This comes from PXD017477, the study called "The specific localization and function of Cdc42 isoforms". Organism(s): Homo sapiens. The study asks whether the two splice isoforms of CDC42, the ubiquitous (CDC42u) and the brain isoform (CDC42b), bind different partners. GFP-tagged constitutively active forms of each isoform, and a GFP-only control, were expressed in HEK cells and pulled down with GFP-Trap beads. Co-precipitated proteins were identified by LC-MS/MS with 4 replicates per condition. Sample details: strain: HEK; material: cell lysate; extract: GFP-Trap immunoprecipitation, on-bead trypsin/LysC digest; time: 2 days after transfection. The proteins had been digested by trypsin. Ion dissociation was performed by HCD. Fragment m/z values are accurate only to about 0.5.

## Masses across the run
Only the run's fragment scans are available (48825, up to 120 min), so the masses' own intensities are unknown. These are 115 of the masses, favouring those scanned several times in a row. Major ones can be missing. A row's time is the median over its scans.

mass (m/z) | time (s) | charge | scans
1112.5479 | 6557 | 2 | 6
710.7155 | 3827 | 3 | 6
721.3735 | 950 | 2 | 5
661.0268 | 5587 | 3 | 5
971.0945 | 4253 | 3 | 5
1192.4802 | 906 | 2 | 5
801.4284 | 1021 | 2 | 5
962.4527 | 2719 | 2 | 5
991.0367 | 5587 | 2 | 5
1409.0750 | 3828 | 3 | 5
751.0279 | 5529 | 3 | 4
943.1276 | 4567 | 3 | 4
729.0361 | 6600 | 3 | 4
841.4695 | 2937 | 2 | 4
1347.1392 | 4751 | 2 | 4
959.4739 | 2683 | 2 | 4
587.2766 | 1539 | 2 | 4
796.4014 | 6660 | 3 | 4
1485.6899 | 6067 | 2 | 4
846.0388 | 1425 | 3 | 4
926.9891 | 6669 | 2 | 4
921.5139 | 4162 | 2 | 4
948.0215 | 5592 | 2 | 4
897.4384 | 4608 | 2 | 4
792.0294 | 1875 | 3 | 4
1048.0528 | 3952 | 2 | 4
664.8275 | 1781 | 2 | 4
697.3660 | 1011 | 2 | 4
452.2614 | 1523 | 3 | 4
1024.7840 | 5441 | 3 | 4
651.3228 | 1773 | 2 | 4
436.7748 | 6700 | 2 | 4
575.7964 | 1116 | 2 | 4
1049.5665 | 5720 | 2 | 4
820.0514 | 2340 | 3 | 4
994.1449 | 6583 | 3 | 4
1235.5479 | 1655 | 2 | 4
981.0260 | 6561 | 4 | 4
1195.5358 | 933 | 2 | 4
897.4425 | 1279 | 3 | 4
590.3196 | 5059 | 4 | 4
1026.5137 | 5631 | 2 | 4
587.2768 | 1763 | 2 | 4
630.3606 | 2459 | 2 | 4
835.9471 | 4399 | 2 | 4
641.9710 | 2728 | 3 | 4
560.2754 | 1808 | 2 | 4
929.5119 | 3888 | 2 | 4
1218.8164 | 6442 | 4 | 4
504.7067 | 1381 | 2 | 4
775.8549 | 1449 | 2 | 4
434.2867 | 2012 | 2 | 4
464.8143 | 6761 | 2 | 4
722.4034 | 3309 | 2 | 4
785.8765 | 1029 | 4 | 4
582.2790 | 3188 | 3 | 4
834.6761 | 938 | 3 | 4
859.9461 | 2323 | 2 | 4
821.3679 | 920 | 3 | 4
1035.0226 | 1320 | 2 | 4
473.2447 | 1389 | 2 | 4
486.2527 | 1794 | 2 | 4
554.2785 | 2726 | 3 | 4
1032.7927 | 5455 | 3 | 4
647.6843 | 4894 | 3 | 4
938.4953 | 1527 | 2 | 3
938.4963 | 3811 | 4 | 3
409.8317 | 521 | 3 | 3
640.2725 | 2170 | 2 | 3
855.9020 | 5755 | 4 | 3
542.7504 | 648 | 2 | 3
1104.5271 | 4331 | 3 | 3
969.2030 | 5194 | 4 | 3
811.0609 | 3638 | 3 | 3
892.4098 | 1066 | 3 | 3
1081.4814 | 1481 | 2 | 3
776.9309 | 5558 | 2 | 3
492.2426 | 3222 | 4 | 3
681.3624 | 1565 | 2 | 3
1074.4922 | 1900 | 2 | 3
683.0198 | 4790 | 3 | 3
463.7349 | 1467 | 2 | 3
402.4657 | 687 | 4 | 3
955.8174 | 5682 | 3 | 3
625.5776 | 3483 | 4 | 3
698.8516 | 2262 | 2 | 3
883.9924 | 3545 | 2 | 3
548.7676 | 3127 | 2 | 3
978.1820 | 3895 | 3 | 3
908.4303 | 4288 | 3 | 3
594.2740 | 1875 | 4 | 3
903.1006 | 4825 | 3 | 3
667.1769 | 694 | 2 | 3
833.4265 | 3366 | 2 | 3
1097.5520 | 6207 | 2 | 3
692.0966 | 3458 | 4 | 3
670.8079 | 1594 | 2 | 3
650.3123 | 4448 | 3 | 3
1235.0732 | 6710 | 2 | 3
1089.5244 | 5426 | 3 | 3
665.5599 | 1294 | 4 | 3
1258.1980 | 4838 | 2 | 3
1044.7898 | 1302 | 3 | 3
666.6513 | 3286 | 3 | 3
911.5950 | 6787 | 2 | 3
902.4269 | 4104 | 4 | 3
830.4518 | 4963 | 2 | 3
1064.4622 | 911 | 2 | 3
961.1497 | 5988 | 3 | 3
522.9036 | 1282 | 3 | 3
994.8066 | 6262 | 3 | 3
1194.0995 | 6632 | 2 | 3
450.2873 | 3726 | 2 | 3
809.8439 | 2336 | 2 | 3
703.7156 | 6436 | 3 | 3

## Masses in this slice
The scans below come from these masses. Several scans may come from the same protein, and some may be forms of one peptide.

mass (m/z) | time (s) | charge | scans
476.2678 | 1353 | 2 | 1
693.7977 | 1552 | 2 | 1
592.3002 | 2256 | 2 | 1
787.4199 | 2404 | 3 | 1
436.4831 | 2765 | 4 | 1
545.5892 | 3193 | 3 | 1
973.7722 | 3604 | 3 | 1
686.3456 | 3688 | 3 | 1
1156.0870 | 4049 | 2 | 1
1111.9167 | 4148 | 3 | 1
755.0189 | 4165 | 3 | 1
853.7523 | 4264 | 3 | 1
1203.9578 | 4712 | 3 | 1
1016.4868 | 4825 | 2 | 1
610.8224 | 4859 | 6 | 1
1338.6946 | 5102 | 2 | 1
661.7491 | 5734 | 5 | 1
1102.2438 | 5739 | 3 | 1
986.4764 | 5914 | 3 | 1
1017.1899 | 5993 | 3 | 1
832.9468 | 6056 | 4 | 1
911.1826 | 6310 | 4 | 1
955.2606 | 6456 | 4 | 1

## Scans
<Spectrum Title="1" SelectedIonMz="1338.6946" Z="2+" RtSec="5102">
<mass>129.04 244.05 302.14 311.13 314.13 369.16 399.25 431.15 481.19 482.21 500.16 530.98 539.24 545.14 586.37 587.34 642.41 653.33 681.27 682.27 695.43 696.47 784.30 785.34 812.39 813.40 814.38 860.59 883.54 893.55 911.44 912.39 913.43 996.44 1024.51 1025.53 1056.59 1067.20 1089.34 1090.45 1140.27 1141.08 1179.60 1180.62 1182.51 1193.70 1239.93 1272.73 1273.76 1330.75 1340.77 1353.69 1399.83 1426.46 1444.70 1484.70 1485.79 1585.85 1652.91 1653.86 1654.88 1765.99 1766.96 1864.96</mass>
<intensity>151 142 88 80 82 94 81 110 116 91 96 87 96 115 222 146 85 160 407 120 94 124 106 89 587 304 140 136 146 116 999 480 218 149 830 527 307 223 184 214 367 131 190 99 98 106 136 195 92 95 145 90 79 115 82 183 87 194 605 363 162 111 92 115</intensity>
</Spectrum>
Proposed sequence: GLMELHMVLPAPDTDEKNGLNLLR
Confidence: 0.90
Labelled peaks:
911.44: b8
1024.51: b9
1652.91: y15
812.39: b7
1025.53: b9 isotope
912.39: b8 isotope
681.27: b6
1653.86: y15 isotope
1056.59: y9
813.40: b7 isotope
1067.20: y19++
1272.73: y11
1484.70: y13
653.33: a6
996.44: a9 or b18++
883.54: y16++ or a8
682.27: b6 isotope
893.55: b8-H2O
1864.96: y17
1765.99: y16
431.15: b4
784.30: a7
1273.76: y11 isotope
1766.96: y16 isotope
302.14: b3
1485.79: y13 isotope

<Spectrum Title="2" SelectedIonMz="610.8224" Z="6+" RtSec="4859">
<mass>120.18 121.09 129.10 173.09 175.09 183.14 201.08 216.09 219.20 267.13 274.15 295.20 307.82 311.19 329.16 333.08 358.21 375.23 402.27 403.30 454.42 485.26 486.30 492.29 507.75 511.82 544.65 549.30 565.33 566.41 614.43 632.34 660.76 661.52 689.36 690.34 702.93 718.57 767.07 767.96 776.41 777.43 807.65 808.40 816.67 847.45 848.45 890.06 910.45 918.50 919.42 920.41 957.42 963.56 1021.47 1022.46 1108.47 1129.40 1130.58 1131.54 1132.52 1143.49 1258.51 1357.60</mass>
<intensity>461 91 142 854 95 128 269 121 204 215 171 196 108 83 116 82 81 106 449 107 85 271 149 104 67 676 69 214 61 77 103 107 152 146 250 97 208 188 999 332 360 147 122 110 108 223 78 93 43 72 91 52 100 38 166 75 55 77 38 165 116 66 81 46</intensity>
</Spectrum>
Proposed sequence: LSQYLDSSQVKPLFQFFVPDALNDRHPDVRK
Confidence: 0.99
Labelled peaks:
767.07: y13++
173.09: a2
511.82: y8++ or b9++
120.18: immonium F
402.27: y3
201.08: b2
847.45: y21+++
718.57: y12++
660.76: y11++
129.10: y1-H2O
183.14: b2-H2O
329.16: b3
816.67: y14++
307.82: y5++
403.30: y3 isotope
492.29: b4
614.43: y5
890.06: y15++
454.42: y7++
311.19: b3-H2O
963.56: y16++

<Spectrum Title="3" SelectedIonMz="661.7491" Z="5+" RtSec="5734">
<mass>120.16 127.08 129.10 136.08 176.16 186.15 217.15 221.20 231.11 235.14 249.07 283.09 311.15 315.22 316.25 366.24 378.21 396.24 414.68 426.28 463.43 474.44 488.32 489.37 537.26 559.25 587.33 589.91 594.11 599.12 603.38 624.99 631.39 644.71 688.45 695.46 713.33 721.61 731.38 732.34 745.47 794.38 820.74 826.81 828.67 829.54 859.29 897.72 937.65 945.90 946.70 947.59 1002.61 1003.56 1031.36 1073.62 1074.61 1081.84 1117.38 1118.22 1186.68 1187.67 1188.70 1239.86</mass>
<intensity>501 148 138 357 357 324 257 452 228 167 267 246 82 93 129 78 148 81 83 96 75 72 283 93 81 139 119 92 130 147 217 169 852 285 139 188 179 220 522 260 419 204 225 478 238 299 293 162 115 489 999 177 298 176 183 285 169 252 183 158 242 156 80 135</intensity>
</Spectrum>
Proposed sequence: FTFYDGPPFATGLPHYGHILAGTIKDIVTR
Confidence: 0.99
Labelled peaks:
631.39: y17+++
731.38: y6 or b6
120.16: immonium F
945.90: y17++
826.81: y23+++
221.20: a2
745.47: y21+++
136.08: immonium Y
1002.61: y9 or y18++
1073.62: y10
488.32: y4
249.07: b2
1081.84: y20++
1186.68: y11
231.11: b2-H2O
721.61: y20+++
603.38: y5
794.38: y22+++
1117.38: y21++
1031.36: y19++
713.33: b6-H2O or y6-H2O
1074.61: y10 isotope
897.72: y16++ or b16-H2O++
1187.67: y11 isotope
378.21: b3-H2O
559.25: b4
594.11: y11++
489.37: y4 isotope
396.24: b3
463.43: b8++

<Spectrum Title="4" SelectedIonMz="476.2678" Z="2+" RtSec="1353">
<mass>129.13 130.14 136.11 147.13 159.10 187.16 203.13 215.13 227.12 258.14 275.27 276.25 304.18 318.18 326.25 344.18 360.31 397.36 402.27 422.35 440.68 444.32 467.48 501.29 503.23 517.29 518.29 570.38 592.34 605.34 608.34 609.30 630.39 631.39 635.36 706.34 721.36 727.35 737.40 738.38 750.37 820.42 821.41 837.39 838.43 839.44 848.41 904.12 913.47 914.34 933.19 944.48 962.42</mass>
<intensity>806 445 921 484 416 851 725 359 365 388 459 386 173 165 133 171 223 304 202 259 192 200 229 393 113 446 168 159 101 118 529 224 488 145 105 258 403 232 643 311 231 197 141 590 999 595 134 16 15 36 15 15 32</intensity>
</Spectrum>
Proposed sequence: LTEWFKK
Confidence: 0.99
Labelled peaks:
838.43: y6
187.16: a2
129.13: y1-H2O
737.40: y5
839.44: y6 isotope
608.34: y4
147.13: y1
275.27: y2
159.10: immonium W
215.13: b2
738.38: y5 isotope
422.35: y3
467.48: p-H2O++
609.30: y4 isotope
360.31: y5-H2O++
820.42: y6-H2O
344.18: b3
326.25: b3-H2O

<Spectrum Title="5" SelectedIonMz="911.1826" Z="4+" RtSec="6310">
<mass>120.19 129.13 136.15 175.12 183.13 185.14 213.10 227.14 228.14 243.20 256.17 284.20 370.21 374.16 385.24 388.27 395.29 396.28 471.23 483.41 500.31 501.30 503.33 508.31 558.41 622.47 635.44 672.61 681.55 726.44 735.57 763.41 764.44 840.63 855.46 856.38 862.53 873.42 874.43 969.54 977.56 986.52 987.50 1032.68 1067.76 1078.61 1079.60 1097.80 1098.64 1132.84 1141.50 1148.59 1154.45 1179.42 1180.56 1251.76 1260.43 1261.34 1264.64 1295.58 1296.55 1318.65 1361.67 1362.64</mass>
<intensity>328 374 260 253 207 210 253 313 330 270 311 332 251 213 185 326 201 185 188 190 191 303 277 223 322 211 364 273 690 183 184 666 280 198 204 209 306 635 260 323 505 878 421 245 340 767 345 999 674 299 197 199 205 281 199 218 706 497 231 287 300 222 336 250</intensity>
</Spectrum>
Proposed sequence: QVHCEEFIPEFEKQYPEFPWTDVQAEIFR
Confidence: 0.90
Labelled peaks:
986.52: b8
1078.61: y9
681.55: y11++
763.41: y6
873.42: b7
977.56: y8
987.50: b8 isotope
635.44: y5
1079.60: y9 isotope
1067.76: b17++
1361.67: y11
228.14: b2
120.19: immonium F
862.53: y7
764.44: y6 isotope
874.43: b7 isotope
136.15: immonium Y
175.12: y1
1362.64: y11 isotope
1264.64: y10
856.38: b7-NH3
183.13: b3++
855.46: b7-H2O or b20+++
726.44: b6

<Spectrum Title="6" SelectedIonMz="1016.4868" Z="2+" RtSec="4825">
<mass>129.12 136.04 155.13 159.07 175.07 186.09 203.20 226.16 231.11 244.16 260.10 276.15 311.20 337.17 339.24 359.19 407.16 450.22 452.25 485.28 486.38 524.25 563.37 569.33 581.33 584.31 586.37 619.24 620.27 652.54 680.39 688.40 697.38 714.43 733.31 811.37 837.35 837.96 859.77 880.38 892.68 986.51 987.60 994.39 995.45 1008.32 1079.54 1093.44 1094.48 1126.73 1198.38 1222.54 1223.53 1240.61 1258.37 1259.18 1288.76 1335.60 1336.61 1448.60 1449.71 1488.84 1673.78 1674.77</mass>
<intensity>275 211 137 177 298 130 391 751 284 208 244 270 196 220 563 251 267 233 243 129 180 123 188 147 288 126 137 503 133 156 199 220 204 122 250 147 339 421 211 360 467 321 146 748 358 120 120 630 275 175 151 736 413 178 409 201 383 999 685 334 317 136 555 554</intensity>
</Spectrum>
Proposed sequence: VMQPQILEVNFNPDCER
Confidence: 0.90
Labelled peaks:
1335.60: y11
994.39: y8
1222.54: y10
1336.61: y11 isotope
1093.44: y9
1673.78: y14
1674.77: y14 isotope
619.24: y5
1223.53: y10 isotope
203.20: a2
880.38: y7
995.45: y8 isotope
837.35: y14++
1448.60: y12
1449.71: y12 isotope
175.07: y1
231.11: b2
1094.48: y9 isotope
407.16: y3
359.19: b3
733.31: y6
697.38: b6
680.39: b6-NH3
620.27: y5 isotope
584.31: b5

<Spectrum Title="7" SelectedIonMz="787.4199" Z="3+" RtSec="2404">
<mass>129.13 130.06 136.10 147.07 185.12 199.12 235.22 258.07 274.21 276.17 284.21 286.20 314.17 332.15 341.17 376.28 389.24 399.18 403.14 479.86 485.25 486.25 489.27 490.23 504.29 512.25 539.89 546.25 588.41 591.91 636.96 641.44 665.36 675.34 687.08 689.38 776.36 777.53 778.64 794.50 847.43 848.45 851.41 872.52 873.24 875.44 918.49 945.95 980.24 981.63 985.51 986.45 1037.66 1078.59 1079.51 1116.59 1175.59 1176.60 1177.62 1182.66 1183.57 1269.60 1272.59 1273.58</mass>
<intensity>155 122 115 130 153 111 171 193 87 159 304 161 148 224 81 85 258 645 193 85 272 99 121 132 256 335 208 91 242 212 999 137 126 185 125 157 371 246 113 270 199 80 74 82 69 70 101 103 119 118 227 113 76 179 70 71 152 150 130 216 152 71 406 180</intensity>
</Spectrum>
Proposed sequence: unknown

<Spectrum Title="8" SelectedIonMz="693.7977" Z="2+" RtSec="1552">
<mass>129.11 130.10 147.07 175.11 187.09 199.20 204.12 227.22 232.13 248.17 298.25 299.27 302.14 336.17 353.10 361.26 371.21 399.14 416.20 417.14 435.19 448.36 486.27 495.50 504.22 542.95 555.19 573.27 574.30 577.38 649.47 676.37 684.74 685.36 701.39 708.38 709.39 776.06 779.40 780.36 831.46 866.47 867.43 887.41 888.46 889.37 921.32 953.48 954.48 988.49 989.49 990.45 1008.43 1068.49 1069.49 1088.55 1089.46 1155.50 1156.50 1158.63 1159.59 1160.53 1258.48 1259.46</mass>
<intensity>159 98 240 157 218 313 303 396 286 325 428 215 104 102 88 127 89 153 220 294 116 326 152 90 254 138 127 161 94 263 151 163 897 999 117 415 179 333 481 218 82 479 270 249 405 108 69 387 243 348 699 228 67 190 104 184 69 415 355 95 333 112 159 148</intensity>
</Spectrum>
Proposed sequence: QCSDSSAMESLTK
Confidence: 0.90
Labelled peaks:
684.74: p-H2O++
779.40: y7
866.47: y8
1155.50: y11
708.38: y6
953.48: y9
1156.50: y11 isotope
448.36: y4
248.17: y2
204.12: a2
417.14: b4-NH3
232.13: b2
867.43: y8 isotope
577.38: y5
504.22: b5-NH3
954.48: y9 isotope
147.07: y1
416.20: b4-H2O
780.36: y7 isotope
1068.49: y10
709.39: y6 isotope
129.11: y1-H2O
1258.48: y12
1259.46: y12 isotope
361.26: y3
302.14: b3-NH3
1069.49: y10 isotope
921.32: b9-H2O
1008.43: b10-H2O

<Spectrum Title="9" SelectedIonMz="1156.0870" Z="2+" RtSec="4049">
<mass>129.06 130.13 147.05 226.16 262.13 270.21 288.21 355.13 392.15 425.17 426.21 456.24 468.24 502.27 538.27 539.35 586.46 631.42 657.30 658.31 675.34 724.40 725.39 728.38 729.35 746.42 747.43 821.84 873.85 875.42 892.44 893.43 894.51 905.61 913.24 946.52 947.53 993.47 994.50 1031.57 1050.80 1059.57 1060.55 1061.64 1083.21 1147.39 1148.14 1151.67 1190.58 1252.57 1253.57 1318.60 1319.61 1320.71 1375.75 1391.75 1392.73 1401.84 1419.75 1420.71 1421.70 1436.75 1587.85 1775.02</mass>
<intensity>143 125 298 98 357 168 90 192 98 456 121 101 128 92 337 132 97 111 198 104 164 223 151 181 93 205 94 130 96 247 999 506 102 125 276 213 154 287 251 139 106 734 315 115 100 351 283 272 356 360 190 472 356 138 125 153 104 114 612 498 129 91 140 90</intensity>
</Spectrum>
Proposed sequence: LVTREEFAIMQTPAGELYDK
Confidence: 0.99
Labelled peaks:
892.44: y8
1059.57: b9
1419.75: b12
893.43: y8 isotope
1420.71: b12 isotope
1318.60: b11
425.17: y3
1252.57: y11
262.13: y2
1190.58: b10
1319.61: b11 isotope
1147.39: p-H2O++
538.27: y4
1060.55: b9 isotope
147.05: y1
993.47: y9
875.42: b7
724.40: y6
946.52: b8
1253.57: y11 isotope
728.38: b6
947.53: b8 isotope
1391.75: a12
129.06: y1-H2O
1587.85: b14
1031.57: a9
539.35: y4 isotope
426.21: y3 isotope
1083.21: b19++
729.35: b6 isotope
1436.75: y13

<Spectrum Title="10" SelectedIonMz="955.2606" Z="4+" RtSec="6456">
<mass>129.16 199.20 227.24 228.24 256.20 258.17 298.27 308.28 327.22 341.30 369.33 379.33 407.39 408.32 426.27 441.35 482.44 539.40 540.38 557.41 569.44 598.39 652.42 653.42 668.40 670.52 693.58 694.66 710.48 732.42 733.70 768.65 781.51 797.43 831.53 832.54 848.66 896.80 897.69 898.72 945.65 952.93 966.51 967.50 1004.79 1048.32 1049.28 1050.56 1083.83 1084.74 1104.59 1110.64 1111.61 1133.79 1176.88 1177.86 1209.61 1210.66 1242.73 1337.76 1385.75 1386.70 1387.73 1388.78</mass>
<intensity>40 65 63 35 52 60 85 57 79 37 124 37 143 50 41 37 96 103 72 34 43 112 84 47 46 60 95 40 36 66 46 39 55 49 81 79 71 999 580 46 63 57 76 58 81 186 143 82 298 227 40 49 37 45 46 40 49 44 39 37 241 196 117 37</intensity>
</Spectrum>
Proposed sequence: LIAALSTPSQQVQESVASCLPPLVPAIKEDAGGMIQR
Confidence: 0.90
Labelled peaks:
896.80: y17++
1083.83: y21++
1385.75: y13
1386.70: y13 isotope
1048.32: y20++
369.33: b4
482.44: b5
298.27: b3
652.42: b7-H2O
1050.56: y30+++
1004.79: y19++
732.42: y7
199.20: a2
227.24: b2
670.52: b7
1110.64: b11
1209.61: b12
653.42: b7-H2O isotope
1176.88: y23++
1210.66: b12 isotope
569.44: b6
1104.59: y10
1337.76: b13
1111.61: b11 isotope

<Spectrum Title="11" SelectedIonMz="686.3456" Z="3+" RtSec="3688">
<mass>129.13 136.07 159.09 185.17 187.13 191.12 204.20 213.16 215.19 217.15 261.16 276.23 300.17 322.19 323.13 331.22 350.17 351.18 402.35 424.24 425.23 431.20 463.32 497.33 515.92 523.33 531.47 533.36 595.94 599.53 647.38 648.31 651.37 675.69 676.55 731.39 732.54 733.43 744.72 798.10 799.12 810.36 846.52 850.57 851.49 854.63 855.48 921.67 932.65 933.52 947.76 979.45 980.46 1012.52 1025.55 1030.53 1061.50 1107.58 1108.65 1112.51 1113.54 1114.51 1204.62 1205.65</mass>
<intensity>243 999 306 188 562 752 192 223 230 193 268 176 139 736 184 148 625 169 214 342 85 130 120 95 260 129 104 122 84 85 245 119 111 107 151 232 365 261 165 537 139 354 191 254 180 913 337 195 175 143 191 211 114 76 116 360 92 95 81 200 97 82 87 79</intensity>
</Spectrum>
Proposed sequence: YWLMLNEKEAQQVYGGK
Confidence: 0.99
Labelled peaks:
136.07: immonium Y
854.63: y15++
322.19: a2
350.17: b2
187.13: y2-NH3
798.10: y14++
732.54: y13++
424.24: y4
159.09: immonium W
261.16: y3
850.57: y8
129.13: y1-H2O
979.45: y9
204.20: y2
351.18: b2 isotope
523.33: y5
463.32: b3
980.46: y9 isotope
651.37: y6
1107.58: y10
425.23: y4 isotope
1108.65: y10 isotope

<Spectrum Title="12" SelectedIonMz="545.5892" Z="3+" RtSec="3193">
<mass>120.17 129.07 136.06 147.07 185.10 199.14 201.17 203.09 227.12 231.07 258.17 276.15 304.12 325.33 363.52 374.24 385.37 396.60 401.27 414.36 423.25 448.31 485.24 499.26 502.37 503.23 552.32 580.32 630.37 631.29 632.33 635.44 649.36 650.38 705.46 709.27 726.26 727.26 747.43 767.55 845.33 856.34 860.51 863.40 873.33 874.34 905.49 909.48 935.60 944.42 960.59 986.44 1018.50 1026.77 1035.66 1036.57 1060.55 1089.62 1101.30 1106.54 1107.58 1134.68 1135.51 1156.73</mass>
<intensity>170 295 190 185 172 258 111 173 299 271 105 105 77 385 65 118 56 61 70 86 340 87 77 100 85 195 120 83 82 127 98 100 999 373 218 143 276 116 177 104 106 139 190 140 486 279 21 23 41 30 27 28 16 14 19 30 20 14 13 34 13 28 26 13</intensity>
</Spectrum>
Against scan 5, the neutral mass is about 2006.96 Da lighter. Shared peaks include scan 5's b6, b7 and b8.
Proposed sequence: QVHCEEFIPEFEK
Confidence: 0.90
Labelled peaks:
649.36: y5
873.33: b7
325.33: y5++
650.38: y5 isotope
423.25: y3
129.07: y1-H2O
874.34: b7 isotope
726.26: b6
503.23: y12+++
147.07: y1
120.17: immonium F
709.27: b6-NH3
856.34: b7-NH3
631.29: y5-H2O
552.32: y4
727.26: b6 isotope
258.17: y2-H2O
276.15: y2
580.32: b5-NH3
363.52: b6++
986.44: b8
909.48: y7

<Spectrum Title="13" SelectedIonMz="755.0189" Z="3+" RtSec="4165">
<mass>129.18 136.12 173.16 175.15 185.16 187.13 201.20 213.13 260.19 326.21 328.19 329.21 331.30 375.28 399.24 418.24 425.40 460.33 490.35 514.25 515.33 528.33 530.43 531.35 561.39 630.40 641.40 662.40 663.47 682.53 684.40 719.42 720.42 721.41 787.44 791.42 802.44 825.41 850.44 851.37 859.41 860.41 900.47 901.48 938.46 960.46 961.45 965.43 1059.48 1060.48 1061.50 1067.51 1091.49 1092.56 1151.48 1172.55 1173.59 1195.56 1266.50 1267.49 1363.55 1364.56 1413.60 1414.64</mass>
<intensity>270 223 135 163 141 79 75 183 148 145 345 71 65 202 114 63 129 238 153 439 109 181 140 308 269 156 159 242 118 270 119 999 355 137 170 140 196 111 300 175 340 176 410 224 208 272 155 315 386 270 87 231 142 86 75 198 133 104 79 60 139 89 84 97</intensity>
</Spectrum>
Proposed sequence: MKPDIVCIPDDADMGTADSLR
Confidence: 0.90
Labelled peaks:
719.42: y7
900.47: b8
720.42: y7 isotope
965.43: y9
850.44: y8
682.53: y13++
561.39: y5
662.40: y6
901.48: b8 isotope
375.28: y3
851.37: y8 isotope
787.44: b7
175.15: y1
490.35: y4
260.19: b2
1363.55: y13
684.40: b6
663.47: y6 isotope
1364.56: y13 isotope
1413.60: b13
1266.50: y12
1151.48: y11
1267.49: y12 isotope

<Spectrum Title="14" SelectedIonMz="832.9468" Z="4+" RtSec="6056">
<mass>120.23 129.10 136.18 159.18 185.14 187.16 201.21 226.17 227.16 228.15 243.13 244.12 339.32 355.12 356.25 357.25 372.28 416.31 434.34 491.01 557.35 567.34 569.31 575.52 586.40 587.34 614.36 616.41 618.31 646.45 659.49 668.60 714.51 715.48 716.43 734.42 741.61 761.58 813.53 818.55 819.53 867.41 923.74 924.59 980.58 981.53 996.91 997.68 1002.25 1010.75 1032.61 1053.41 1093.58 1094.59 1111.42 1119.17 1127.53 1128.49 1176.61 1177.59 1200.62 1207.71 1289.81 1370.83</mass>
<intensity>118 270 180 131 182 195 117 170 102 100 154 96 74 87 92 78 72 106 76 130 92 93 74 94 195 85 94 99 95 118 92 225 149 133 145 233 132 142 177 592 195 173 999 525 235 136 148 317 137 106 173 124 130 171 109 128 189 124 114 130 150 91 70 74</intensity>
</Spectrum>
Proposed sequence: LSQERPGVLLNQFPCENLLTVKDCLASIAR selected as M+1
Confidence: 0.90
Labelled peaks:
923.74: y17++
980.58: b9
668.60: b12++
1127.53: b20++
867.41: b8
996.91: y18++
716.43: y7-NH3
981.53: b9 isotope
1093.58: b10
491.01: b9++
120.23: immonium F
201.21: b2
1176.61: y11
614.36: b5
356.25: b6++
1207.71: b11
434.34: b8++
1289.81: y12

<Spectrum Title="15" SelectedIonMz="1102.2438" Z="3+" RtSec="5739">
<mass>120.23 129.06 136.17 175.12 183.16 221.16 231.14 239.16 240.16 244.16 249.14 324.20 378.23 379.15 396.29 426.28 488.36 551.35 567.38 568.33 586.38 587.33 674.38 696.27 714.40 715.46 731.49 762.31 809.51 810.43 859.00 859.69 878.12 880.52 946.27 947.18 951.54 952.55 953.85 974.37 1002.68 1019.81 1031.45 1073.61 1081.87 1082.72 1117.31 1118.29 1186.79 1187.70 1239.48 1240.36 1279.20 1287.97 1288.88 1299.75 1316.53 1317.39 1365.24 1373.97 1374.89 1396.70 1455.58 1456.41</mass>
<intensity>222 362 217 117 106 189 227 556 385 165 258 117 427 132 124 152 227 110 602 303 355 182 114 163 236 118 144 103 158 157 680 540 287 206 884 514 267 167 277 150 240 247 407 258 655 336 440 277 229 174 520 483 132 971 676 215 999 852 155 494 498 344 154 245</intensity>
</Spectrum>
The same neutral mass as scan 3, at another charge and at about the same time. Shared peaks include that scan's b3, y4, y10, y11, y17++, y19++, y20++ and y21++.
Proposed sequence: FTFYDGPPFATGLPHYGHILAGTIKDIVTR
Confidence: 0.99
Labelled peaks:
1316.53: y25++
1287.97: y24++ or b24++
946.27: y17++
859.00: y24+++ or b24+++
1081.87: y20++
1239.48: y23++
1373.97: y26++
1117.31: y21++
378.23: b3-H2O
1031.45: y19++
1396.70: b13-H2O
878.12: y25+++
1073.61: y10
249.14: b2
1019.81: y28+++
1002.68: y9 or y18++
714.40: y6-NH3
1186.79: y11
488.36: y4
231.14: b2-H2O
136.17: immonium Y
1299.75: y12
221.16: a2
1187.70: y11 isotope
1455.58: y27++
731.49: y6
379.15: b3-H2O isotope
396.29: b3
715.46: y6-NH3 isotope
175.12: y1
674.38: b5

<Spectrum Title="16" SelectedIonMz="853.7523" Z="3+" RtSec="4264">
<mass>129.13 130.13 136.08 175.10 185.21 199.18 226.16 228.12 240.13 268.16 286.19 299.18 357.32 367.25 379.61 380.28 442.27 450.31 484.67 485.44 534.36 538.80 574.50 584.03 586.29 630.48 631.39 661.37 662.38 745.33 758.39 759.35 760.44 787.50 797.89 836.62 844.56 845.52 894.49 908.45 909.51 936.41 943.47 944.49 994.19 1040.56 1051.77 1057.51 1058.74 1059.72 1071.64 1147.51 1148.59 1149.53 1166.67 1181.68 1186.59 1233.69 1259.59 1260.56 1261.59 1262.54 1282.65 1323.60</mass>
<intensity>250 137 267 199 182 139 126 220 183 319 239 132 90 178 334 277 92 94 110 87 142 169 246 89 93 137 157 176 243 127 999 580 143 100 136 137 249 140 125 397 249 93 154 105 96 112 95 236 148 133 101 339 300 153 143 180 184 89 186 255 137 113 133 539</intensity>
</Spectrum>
Proposed sequence: DRPSSAMYPAAILENGQPPNFQR
Confidence: 0.99
Labelled peaks:
758.39: y6
759.35: y6 isotope
908.45: b8 or y16++
1147.51: b11
379.61: y6++
1148.59: b11 isotope
136.08: immonium Y
1260.56: b12
574.50: b11++
1057.51: y9
175.10: y1
1186.59: y10
185.21: b3++
661.37: y5
538.80: b10++
943.47: y8
1261.59: b12 isotope
1282.65: y11-NH3
745.33: b7
944.49: y8 isotope
450.31: y3
586.29: a6

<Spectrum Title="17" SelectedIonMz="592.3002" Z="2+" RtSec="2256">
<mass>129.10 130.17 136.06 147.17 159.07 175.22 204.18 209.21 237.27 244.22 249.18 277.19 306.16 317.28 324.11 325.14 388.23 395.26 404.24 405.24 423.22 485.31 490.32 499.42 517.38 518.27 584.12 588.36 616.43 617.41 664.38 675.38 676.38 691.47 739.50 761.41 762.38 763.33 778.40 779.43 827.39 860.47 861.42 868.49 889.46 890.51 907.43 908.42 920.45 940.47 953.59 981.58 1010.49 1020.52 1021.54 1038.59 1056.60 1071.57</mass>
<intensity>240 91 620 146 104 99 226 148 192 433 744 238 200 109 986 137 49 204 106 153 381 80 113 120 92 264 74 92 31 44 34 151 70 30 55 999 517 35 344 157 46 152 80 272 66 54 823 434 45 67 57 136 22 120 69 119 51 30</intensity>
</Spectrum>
Proposed sequence: GEHVPGFCLPK
Confidence: 0.90
Labelled peaks:
761.41: y7
324.11: b3
762.38: y7 isotope
244.22: y2
423.22: b4
129.10: y1-H2O
395.26: a4
306.16: b3-H2O
405.24: b4-H2O
860.47: y8
147.17: y1
499.42: y9++
159.07: a2
861.42: y8 isotope
940.47: b9
827.39: b8
664.38: y6

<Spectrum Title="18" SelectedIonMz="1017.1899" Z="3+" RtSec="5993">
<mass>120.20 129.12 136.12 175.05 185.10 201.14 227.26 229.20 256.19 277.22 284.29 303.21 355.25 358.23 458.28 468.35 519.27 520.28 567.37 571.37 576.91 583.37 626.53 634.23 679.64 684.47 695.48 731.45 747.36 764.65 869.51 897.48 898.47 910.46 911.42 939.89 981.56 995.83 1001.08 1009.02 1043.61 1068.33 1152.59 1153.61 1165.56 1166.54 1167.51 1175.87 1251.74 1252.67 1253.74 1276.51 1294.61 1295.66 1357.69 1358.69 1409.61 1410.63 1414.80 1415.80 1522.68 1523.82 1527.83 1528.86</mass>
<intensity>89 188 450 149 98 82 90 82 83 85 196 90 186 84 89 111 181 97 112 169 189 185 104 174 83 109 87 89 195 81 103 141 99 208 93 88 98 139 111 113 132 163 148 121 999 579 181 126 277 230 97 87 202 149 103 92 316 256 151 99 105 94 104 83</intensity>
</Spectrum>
Proposed sequence: VALALCLGKPADVYLIDEPSAYLDSEQR
Confidence: 0.90
Labelled peaks:
1165.56: y10
1166.54: y10 isotope
136.12: immonium Y
1409.61: y12
1251.74: b13
1410.63: y12 isotope
1252.67: b13 isotope
910.46: y7
1294.61: y11
284.29: b3
747.36: y6
576.91: b12++
355.25: b4
583.37: y10++
519.27: y4
634.23: y5
571.37: b6
1414.80: b14
1295.66: y11 isotope
175.05: y1
1152.59: b12 or b22++
468.35: b5
684.47: b7
1522.68: y13
1527.83: b15
626.53: b13++
869.51: b9
1415.80: b14 isotope
981.56: y8
1523.82: y13 isotope
911.42: y7 isotope
303.21: y2
1528.86: b15 isotope
256.19: a3
764.65: b15++

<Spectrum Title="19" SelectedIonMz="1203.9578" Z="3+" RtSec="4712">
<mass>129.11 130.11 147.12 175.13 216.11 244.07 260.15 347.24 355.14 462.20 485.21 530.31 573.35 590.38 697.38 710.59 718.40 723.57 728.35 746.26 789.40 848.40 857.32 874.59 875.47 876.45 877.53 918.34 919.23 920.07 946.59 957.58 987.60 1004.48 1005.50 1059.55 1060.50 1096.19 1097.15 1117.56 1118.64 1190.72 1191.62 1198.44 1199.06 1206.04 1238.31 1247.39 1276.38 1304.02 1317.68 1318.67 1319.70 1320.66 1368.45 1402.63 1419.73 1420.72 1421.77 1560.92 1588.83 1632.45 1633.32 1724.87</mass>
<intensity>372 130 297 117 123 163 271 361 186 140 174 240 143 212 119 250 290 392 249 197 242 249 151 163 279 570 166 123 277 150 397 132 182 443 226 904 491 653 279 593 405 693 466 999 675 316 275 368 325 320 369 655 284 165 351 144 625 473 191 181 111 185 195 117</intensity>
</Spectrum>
Compared with scan 9, the neutral mass is about 1298.69 Da heavier. The peaks in common include scan 9's b6, b7, b8, b9, b11, b12 and y1. Moved by the same mass: scan 9's y2 to 1560.92 (y14 here).
Proposed sequence: LVTREEFAIMQTPAGELYDKSIIQSAQQDSIK
Confidence: 0.99
Labelled peaks:
1059.55: b9
1190.72: b21++ or b10
1318.67: b11
1096.19: y20++
1419.73: b12
1117.56: y10
876.45: y8
1060.50: b9 isotope
1420.72: b12 isotope
1004.48: y9
1118.64: y10 isotope
946.59: b8
723.57: y13++
129.11: y1-H2O
1317.68: y12
1247.39: b22++
347.24: y3
1368.45: y25++
1276.38: y23++
1304.02: b23++
147.12: y1
718.40: y6
1319.70: b11 isotope
875.47: b7
919.23: y16++
1238.31: b22-H2O++
260.15: y2
710.59: b12++
728.35: b6
789.40: y7
530.31: b9++
1005.50: y9 isotope
590.38: y5
1632.45: b29++
1560.92: y14
877.53: y8 isotope
573.35: y5-NH3
462.20: y4

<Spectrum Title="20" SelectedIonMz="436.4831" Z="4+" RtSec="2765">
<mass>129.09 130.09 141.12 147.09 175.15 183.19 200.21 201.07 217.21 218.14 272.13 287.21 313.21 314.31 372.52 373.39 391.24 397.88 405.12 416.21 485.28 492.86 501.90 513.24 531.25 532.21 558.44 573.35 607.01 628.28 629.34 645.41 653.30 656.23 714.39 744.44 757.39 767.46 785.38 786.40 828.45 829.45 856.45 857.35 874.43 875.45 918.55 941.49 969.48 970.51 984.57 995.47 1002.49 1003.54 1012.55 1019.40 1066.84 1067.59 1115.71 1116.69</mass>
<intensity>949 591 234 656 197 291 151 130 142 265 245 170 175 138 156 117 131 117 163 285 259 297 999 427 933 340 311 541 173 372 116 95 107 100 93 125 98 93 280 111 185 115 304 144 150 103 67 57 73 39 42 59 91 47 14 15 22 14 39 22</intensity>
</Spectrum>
Proposed sequence: KALCDPLEEVREAAAK
Confidence: 0.90
Labelled peaks:
501.90: y9++
129.09: y1-H2O
531.25: b5
147.09: y1
513.24: b5-H2O
628.28: b6
532.21: b5 isotope
558.44: y10++
856.45: y8-NH3
492.86: y9-H2O++
183.19: b2-NH3
416.21: b4
218.14: y2
272.13: y3-NH3
313.21: b3
607.01: y11++
405.12: y11+++
200.21: b2 or y2-H2O
857.35: y8-NH3 isotope
744.44: y7
629.34: b6 isotope
645.41: y6
1002.49: y9
1003.54: y9 isotope
984.57: y9-H2O
1115.71: y10
1116.69: y10 isotope

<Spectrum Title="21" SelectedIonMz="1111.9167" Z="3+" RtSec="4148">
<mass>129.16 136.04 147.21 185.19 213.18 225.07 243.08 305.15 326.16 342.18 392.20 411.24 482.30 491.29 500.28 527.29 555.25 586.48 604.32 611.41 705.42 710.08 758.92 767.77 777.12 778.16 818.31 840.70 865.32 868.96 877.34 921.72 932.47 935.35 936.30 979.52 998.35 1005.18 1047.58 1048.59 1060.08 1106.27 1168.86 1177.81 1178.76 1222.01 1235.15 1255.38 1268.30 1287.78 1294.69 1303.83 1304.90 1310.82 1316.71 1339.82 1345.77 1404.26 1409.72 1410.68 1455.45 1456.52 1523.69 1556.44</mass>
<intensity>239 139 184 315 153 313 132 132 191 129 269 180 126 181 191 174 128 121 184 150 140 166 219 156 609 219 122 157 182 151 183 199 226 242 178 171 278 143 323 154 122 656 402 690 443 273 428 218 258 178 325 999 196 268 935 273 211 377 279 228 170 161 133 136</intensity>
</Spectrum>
Proposed sequence: VLESVTVHNPENQSYLIAYKDSQLIVSSAK selected as M+1
Confidence: 0.60
Lower-ranked matches: VLESVTVHNPEN[+0.9840]QSYLIAYKDSQLIVSSAK - 0.10; VLESVTVHNPENQ[+0.9840]SYLIAYKDSQLIVSSAK - 0.05; anything else - 0.25
Labelled peaks for the leading candidate:
1177.81: y21++
1047.58: y10
185.19: a2
1409.72: y13
392.20: y4
129.16: y1-H2O
1410.68: y13 isotope
932.47: y9
500.28: a5
604.32: y6
147.21: y1
865.32: b8
491.29: y5
411.24: b4-H2O
979.52: b9
767.77: b14++
1048.59: y10 isotope
213.18: b2
611.41: b6-H2O
705.42: y13++
136.04: immonium Y
305.15: y3
342.18: b3
818.31: y15++

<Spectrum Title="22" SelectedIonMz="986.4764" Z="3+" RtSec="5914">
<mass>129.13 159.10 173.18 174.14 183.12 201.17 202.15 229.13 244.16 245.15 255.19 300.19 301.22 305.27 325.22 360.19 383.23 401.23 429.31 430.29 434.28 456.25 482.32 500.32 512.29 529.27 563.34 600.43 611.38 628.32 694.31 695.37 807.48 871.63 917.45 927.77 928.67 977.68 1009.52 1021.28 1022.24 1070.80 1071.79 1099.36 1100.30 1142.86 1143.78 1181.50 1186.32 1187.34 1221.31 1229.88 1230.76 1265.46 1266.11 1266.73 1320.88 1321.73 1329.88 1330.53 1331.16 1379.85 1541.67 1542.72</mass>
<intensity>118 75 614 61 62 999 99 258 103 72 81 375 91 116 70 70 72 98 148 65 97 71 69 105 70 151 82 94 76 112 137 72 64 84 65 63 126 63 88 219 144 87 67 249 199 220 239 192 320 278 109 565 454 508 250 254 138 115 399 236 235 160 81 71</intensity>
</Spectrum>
Proposed sequence: SLVEASSSGVSVLSLCEKGDAMIMEETGK
Confidence: 0.90
Labelled peaks:
201.17: b2
173.18: a2
1229.88: y24++
1265.46: y25++
1329.88: y26++
300.19: b3
1186.32: y23++
1099.36: y21++
1142.86: y22++
1021.28: y19++
1181.50: y11
429.31: b4
1320.88: y26-H2O++
694.31: y6
129.13: y1-H2O
305.27: y3
500.32: b5
401.23: a4
434.28: y4
1009.52: y9
1070.80: y20++
871.63: y16++
563.34: y5
1541.67: y14
695.37: y6 isotope
1542.72: y14 isotope
482.32: b5-H2O
807.48: y7
977.68: y18++
927.77: y17++
183.12: b2-H2O

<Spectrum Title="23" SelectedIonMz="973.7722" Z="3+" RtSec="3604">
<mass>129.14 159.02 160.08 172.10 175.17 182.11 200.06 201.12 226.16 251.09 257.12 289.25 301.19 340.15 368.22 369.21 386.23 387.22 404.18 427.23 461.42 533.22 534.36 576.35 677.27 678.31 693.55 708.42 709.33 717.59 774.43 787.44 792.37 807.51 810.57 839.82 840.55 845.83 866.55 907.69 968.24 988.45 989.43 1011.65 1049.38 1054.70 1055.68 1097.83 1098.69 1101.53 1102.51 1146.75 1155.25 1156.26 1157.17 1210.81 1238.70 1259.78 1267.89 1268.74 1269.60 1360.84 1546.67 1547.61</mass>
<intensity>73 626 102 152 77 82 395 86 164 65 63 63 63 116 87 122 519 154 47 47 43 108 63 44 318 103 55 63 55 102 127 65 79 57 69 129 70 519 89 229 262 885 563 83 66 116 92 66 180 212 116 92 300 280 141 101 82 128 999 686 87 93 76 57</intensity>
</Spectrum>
Proposed sequence: QAWPQNSSSCGTEGTFHLPVDTGTENR
Confidence: 0.90
Labelled peaks:
1267.89: y24++
988.45: y9
159.02: immonium W
989.43: y9 isotope
845.83: y24+++
386.23: b3
200.06: b2
677.27: y6
1155.25: y22++
907.69: y25+++ or y17-NH3++
1101.53: y10
387.22: b3 isotope
172.10: a2
369.21: b3-NH3
1102.51: y10 isotope
1054.70: y20++
678.31: y6 isotope
717.59: b14++
1360.84: y25++
368.22: b3-H2O
1238.70: y11
182.11: b2-H2O
792.37: y7
175.17: y1
1097.83: y21++
289.25: y2
693.55: y12++
576.35: y5

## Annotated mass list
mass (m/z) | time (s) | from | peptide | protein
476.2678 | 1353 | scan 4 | LTEWFKK | GCN1
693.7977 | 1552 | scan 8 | QCSDSSAMESLTK | GCN1
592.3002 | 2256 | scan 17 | GEHVPGFCLPK | GCN1
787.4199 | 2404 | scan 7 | unlabelled | -
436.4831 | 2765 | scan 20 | KALCDPLEEVREAAAK | GCN1
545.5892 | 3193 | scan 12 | QVHCEEFIPEFEK | TTLL12
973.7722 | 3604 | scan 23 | QAWPQNSSSCGTEGTFHLPVDTGTENR | FAM168A (or a close relative)
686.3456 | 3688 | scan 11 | YWLMLNEKEAQQVYGGK | PTGES2
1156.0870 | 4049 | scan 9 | LVTREEFAIMQTPAGELYDK | GCN1
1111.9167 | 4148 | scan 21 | VLESVTVHNPENQSYLIAYKDSQLIVSSAK selected as M+1 (uncertain) | WAPL, if the peptide is right
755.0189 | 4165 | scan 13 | MKPDIVCIPDDADMGTADSLR | EIF2B3
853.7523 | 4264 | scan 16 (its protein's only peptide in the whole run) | DRPSSAMYPAAILENGQPPNFQR | DOCK3 (rests on one peptide)
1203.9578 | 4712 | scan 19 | LVTREEFAIMQTPAGELYDKSIIQSAQQDSIK | GCN1
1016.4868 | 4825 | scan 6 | VMQPQILEVNFNPDCER | TTLL12
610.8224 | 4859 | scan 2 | LSQYLDSSQVKPLFQFFVPDALNDRHPDVRK | GCN1
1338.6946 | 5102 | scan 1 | GLMELHMVLPAPDTDEKNGLNLLR | GCN1
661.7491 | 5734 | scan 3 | FTFYDGPPFATGLPHYGHILAGTIKDIVTR | IARS1
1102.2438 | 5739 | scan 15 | FTFYDGPPFATGLPHYGHILAGTIKDIVTR | IARS1
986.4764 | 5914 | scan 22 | SLVEASSSGVSVLSLCEKGDAMIMEETGK | PA2G4
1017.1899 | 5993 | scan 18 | VALALCLGKPADVYLIDEPSAYLDSEQR | ABCE1
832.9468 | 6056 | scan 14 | LSQERPGVLLNQFPCENLLTVKDCLASIAR selected as M+1 | TTLL12
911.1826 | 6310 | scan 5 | QVHCEEFIPEFEKQYPEFPWTDVQAEIFR | TTLL12
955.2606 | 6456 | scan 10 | LIAALSTPSQQVQESVASCLPPLVPAIKEDAGGMIQR | GCN1

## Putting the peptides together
- Scans 1, 2, 4, 8, 9, 10, 17, 19 and 20: 9 peptides of Stalled ribosome sensor GCN1 (GCN1, Q92616). These scans cover residues 328-340, 425-431, 757-788, 1105-1128, 1244-1274, 1344-1380, 2012-2027 and 2248-2258 of its 2671 residues.
- Scans 5, 6, 12 and 14: 4 peptides of Tubulin--tyrosine ligase-like protein 12 (TTLL12, Q14166). These scans cover residues 347-376, 525-553 and 598-614 of its 644 residues.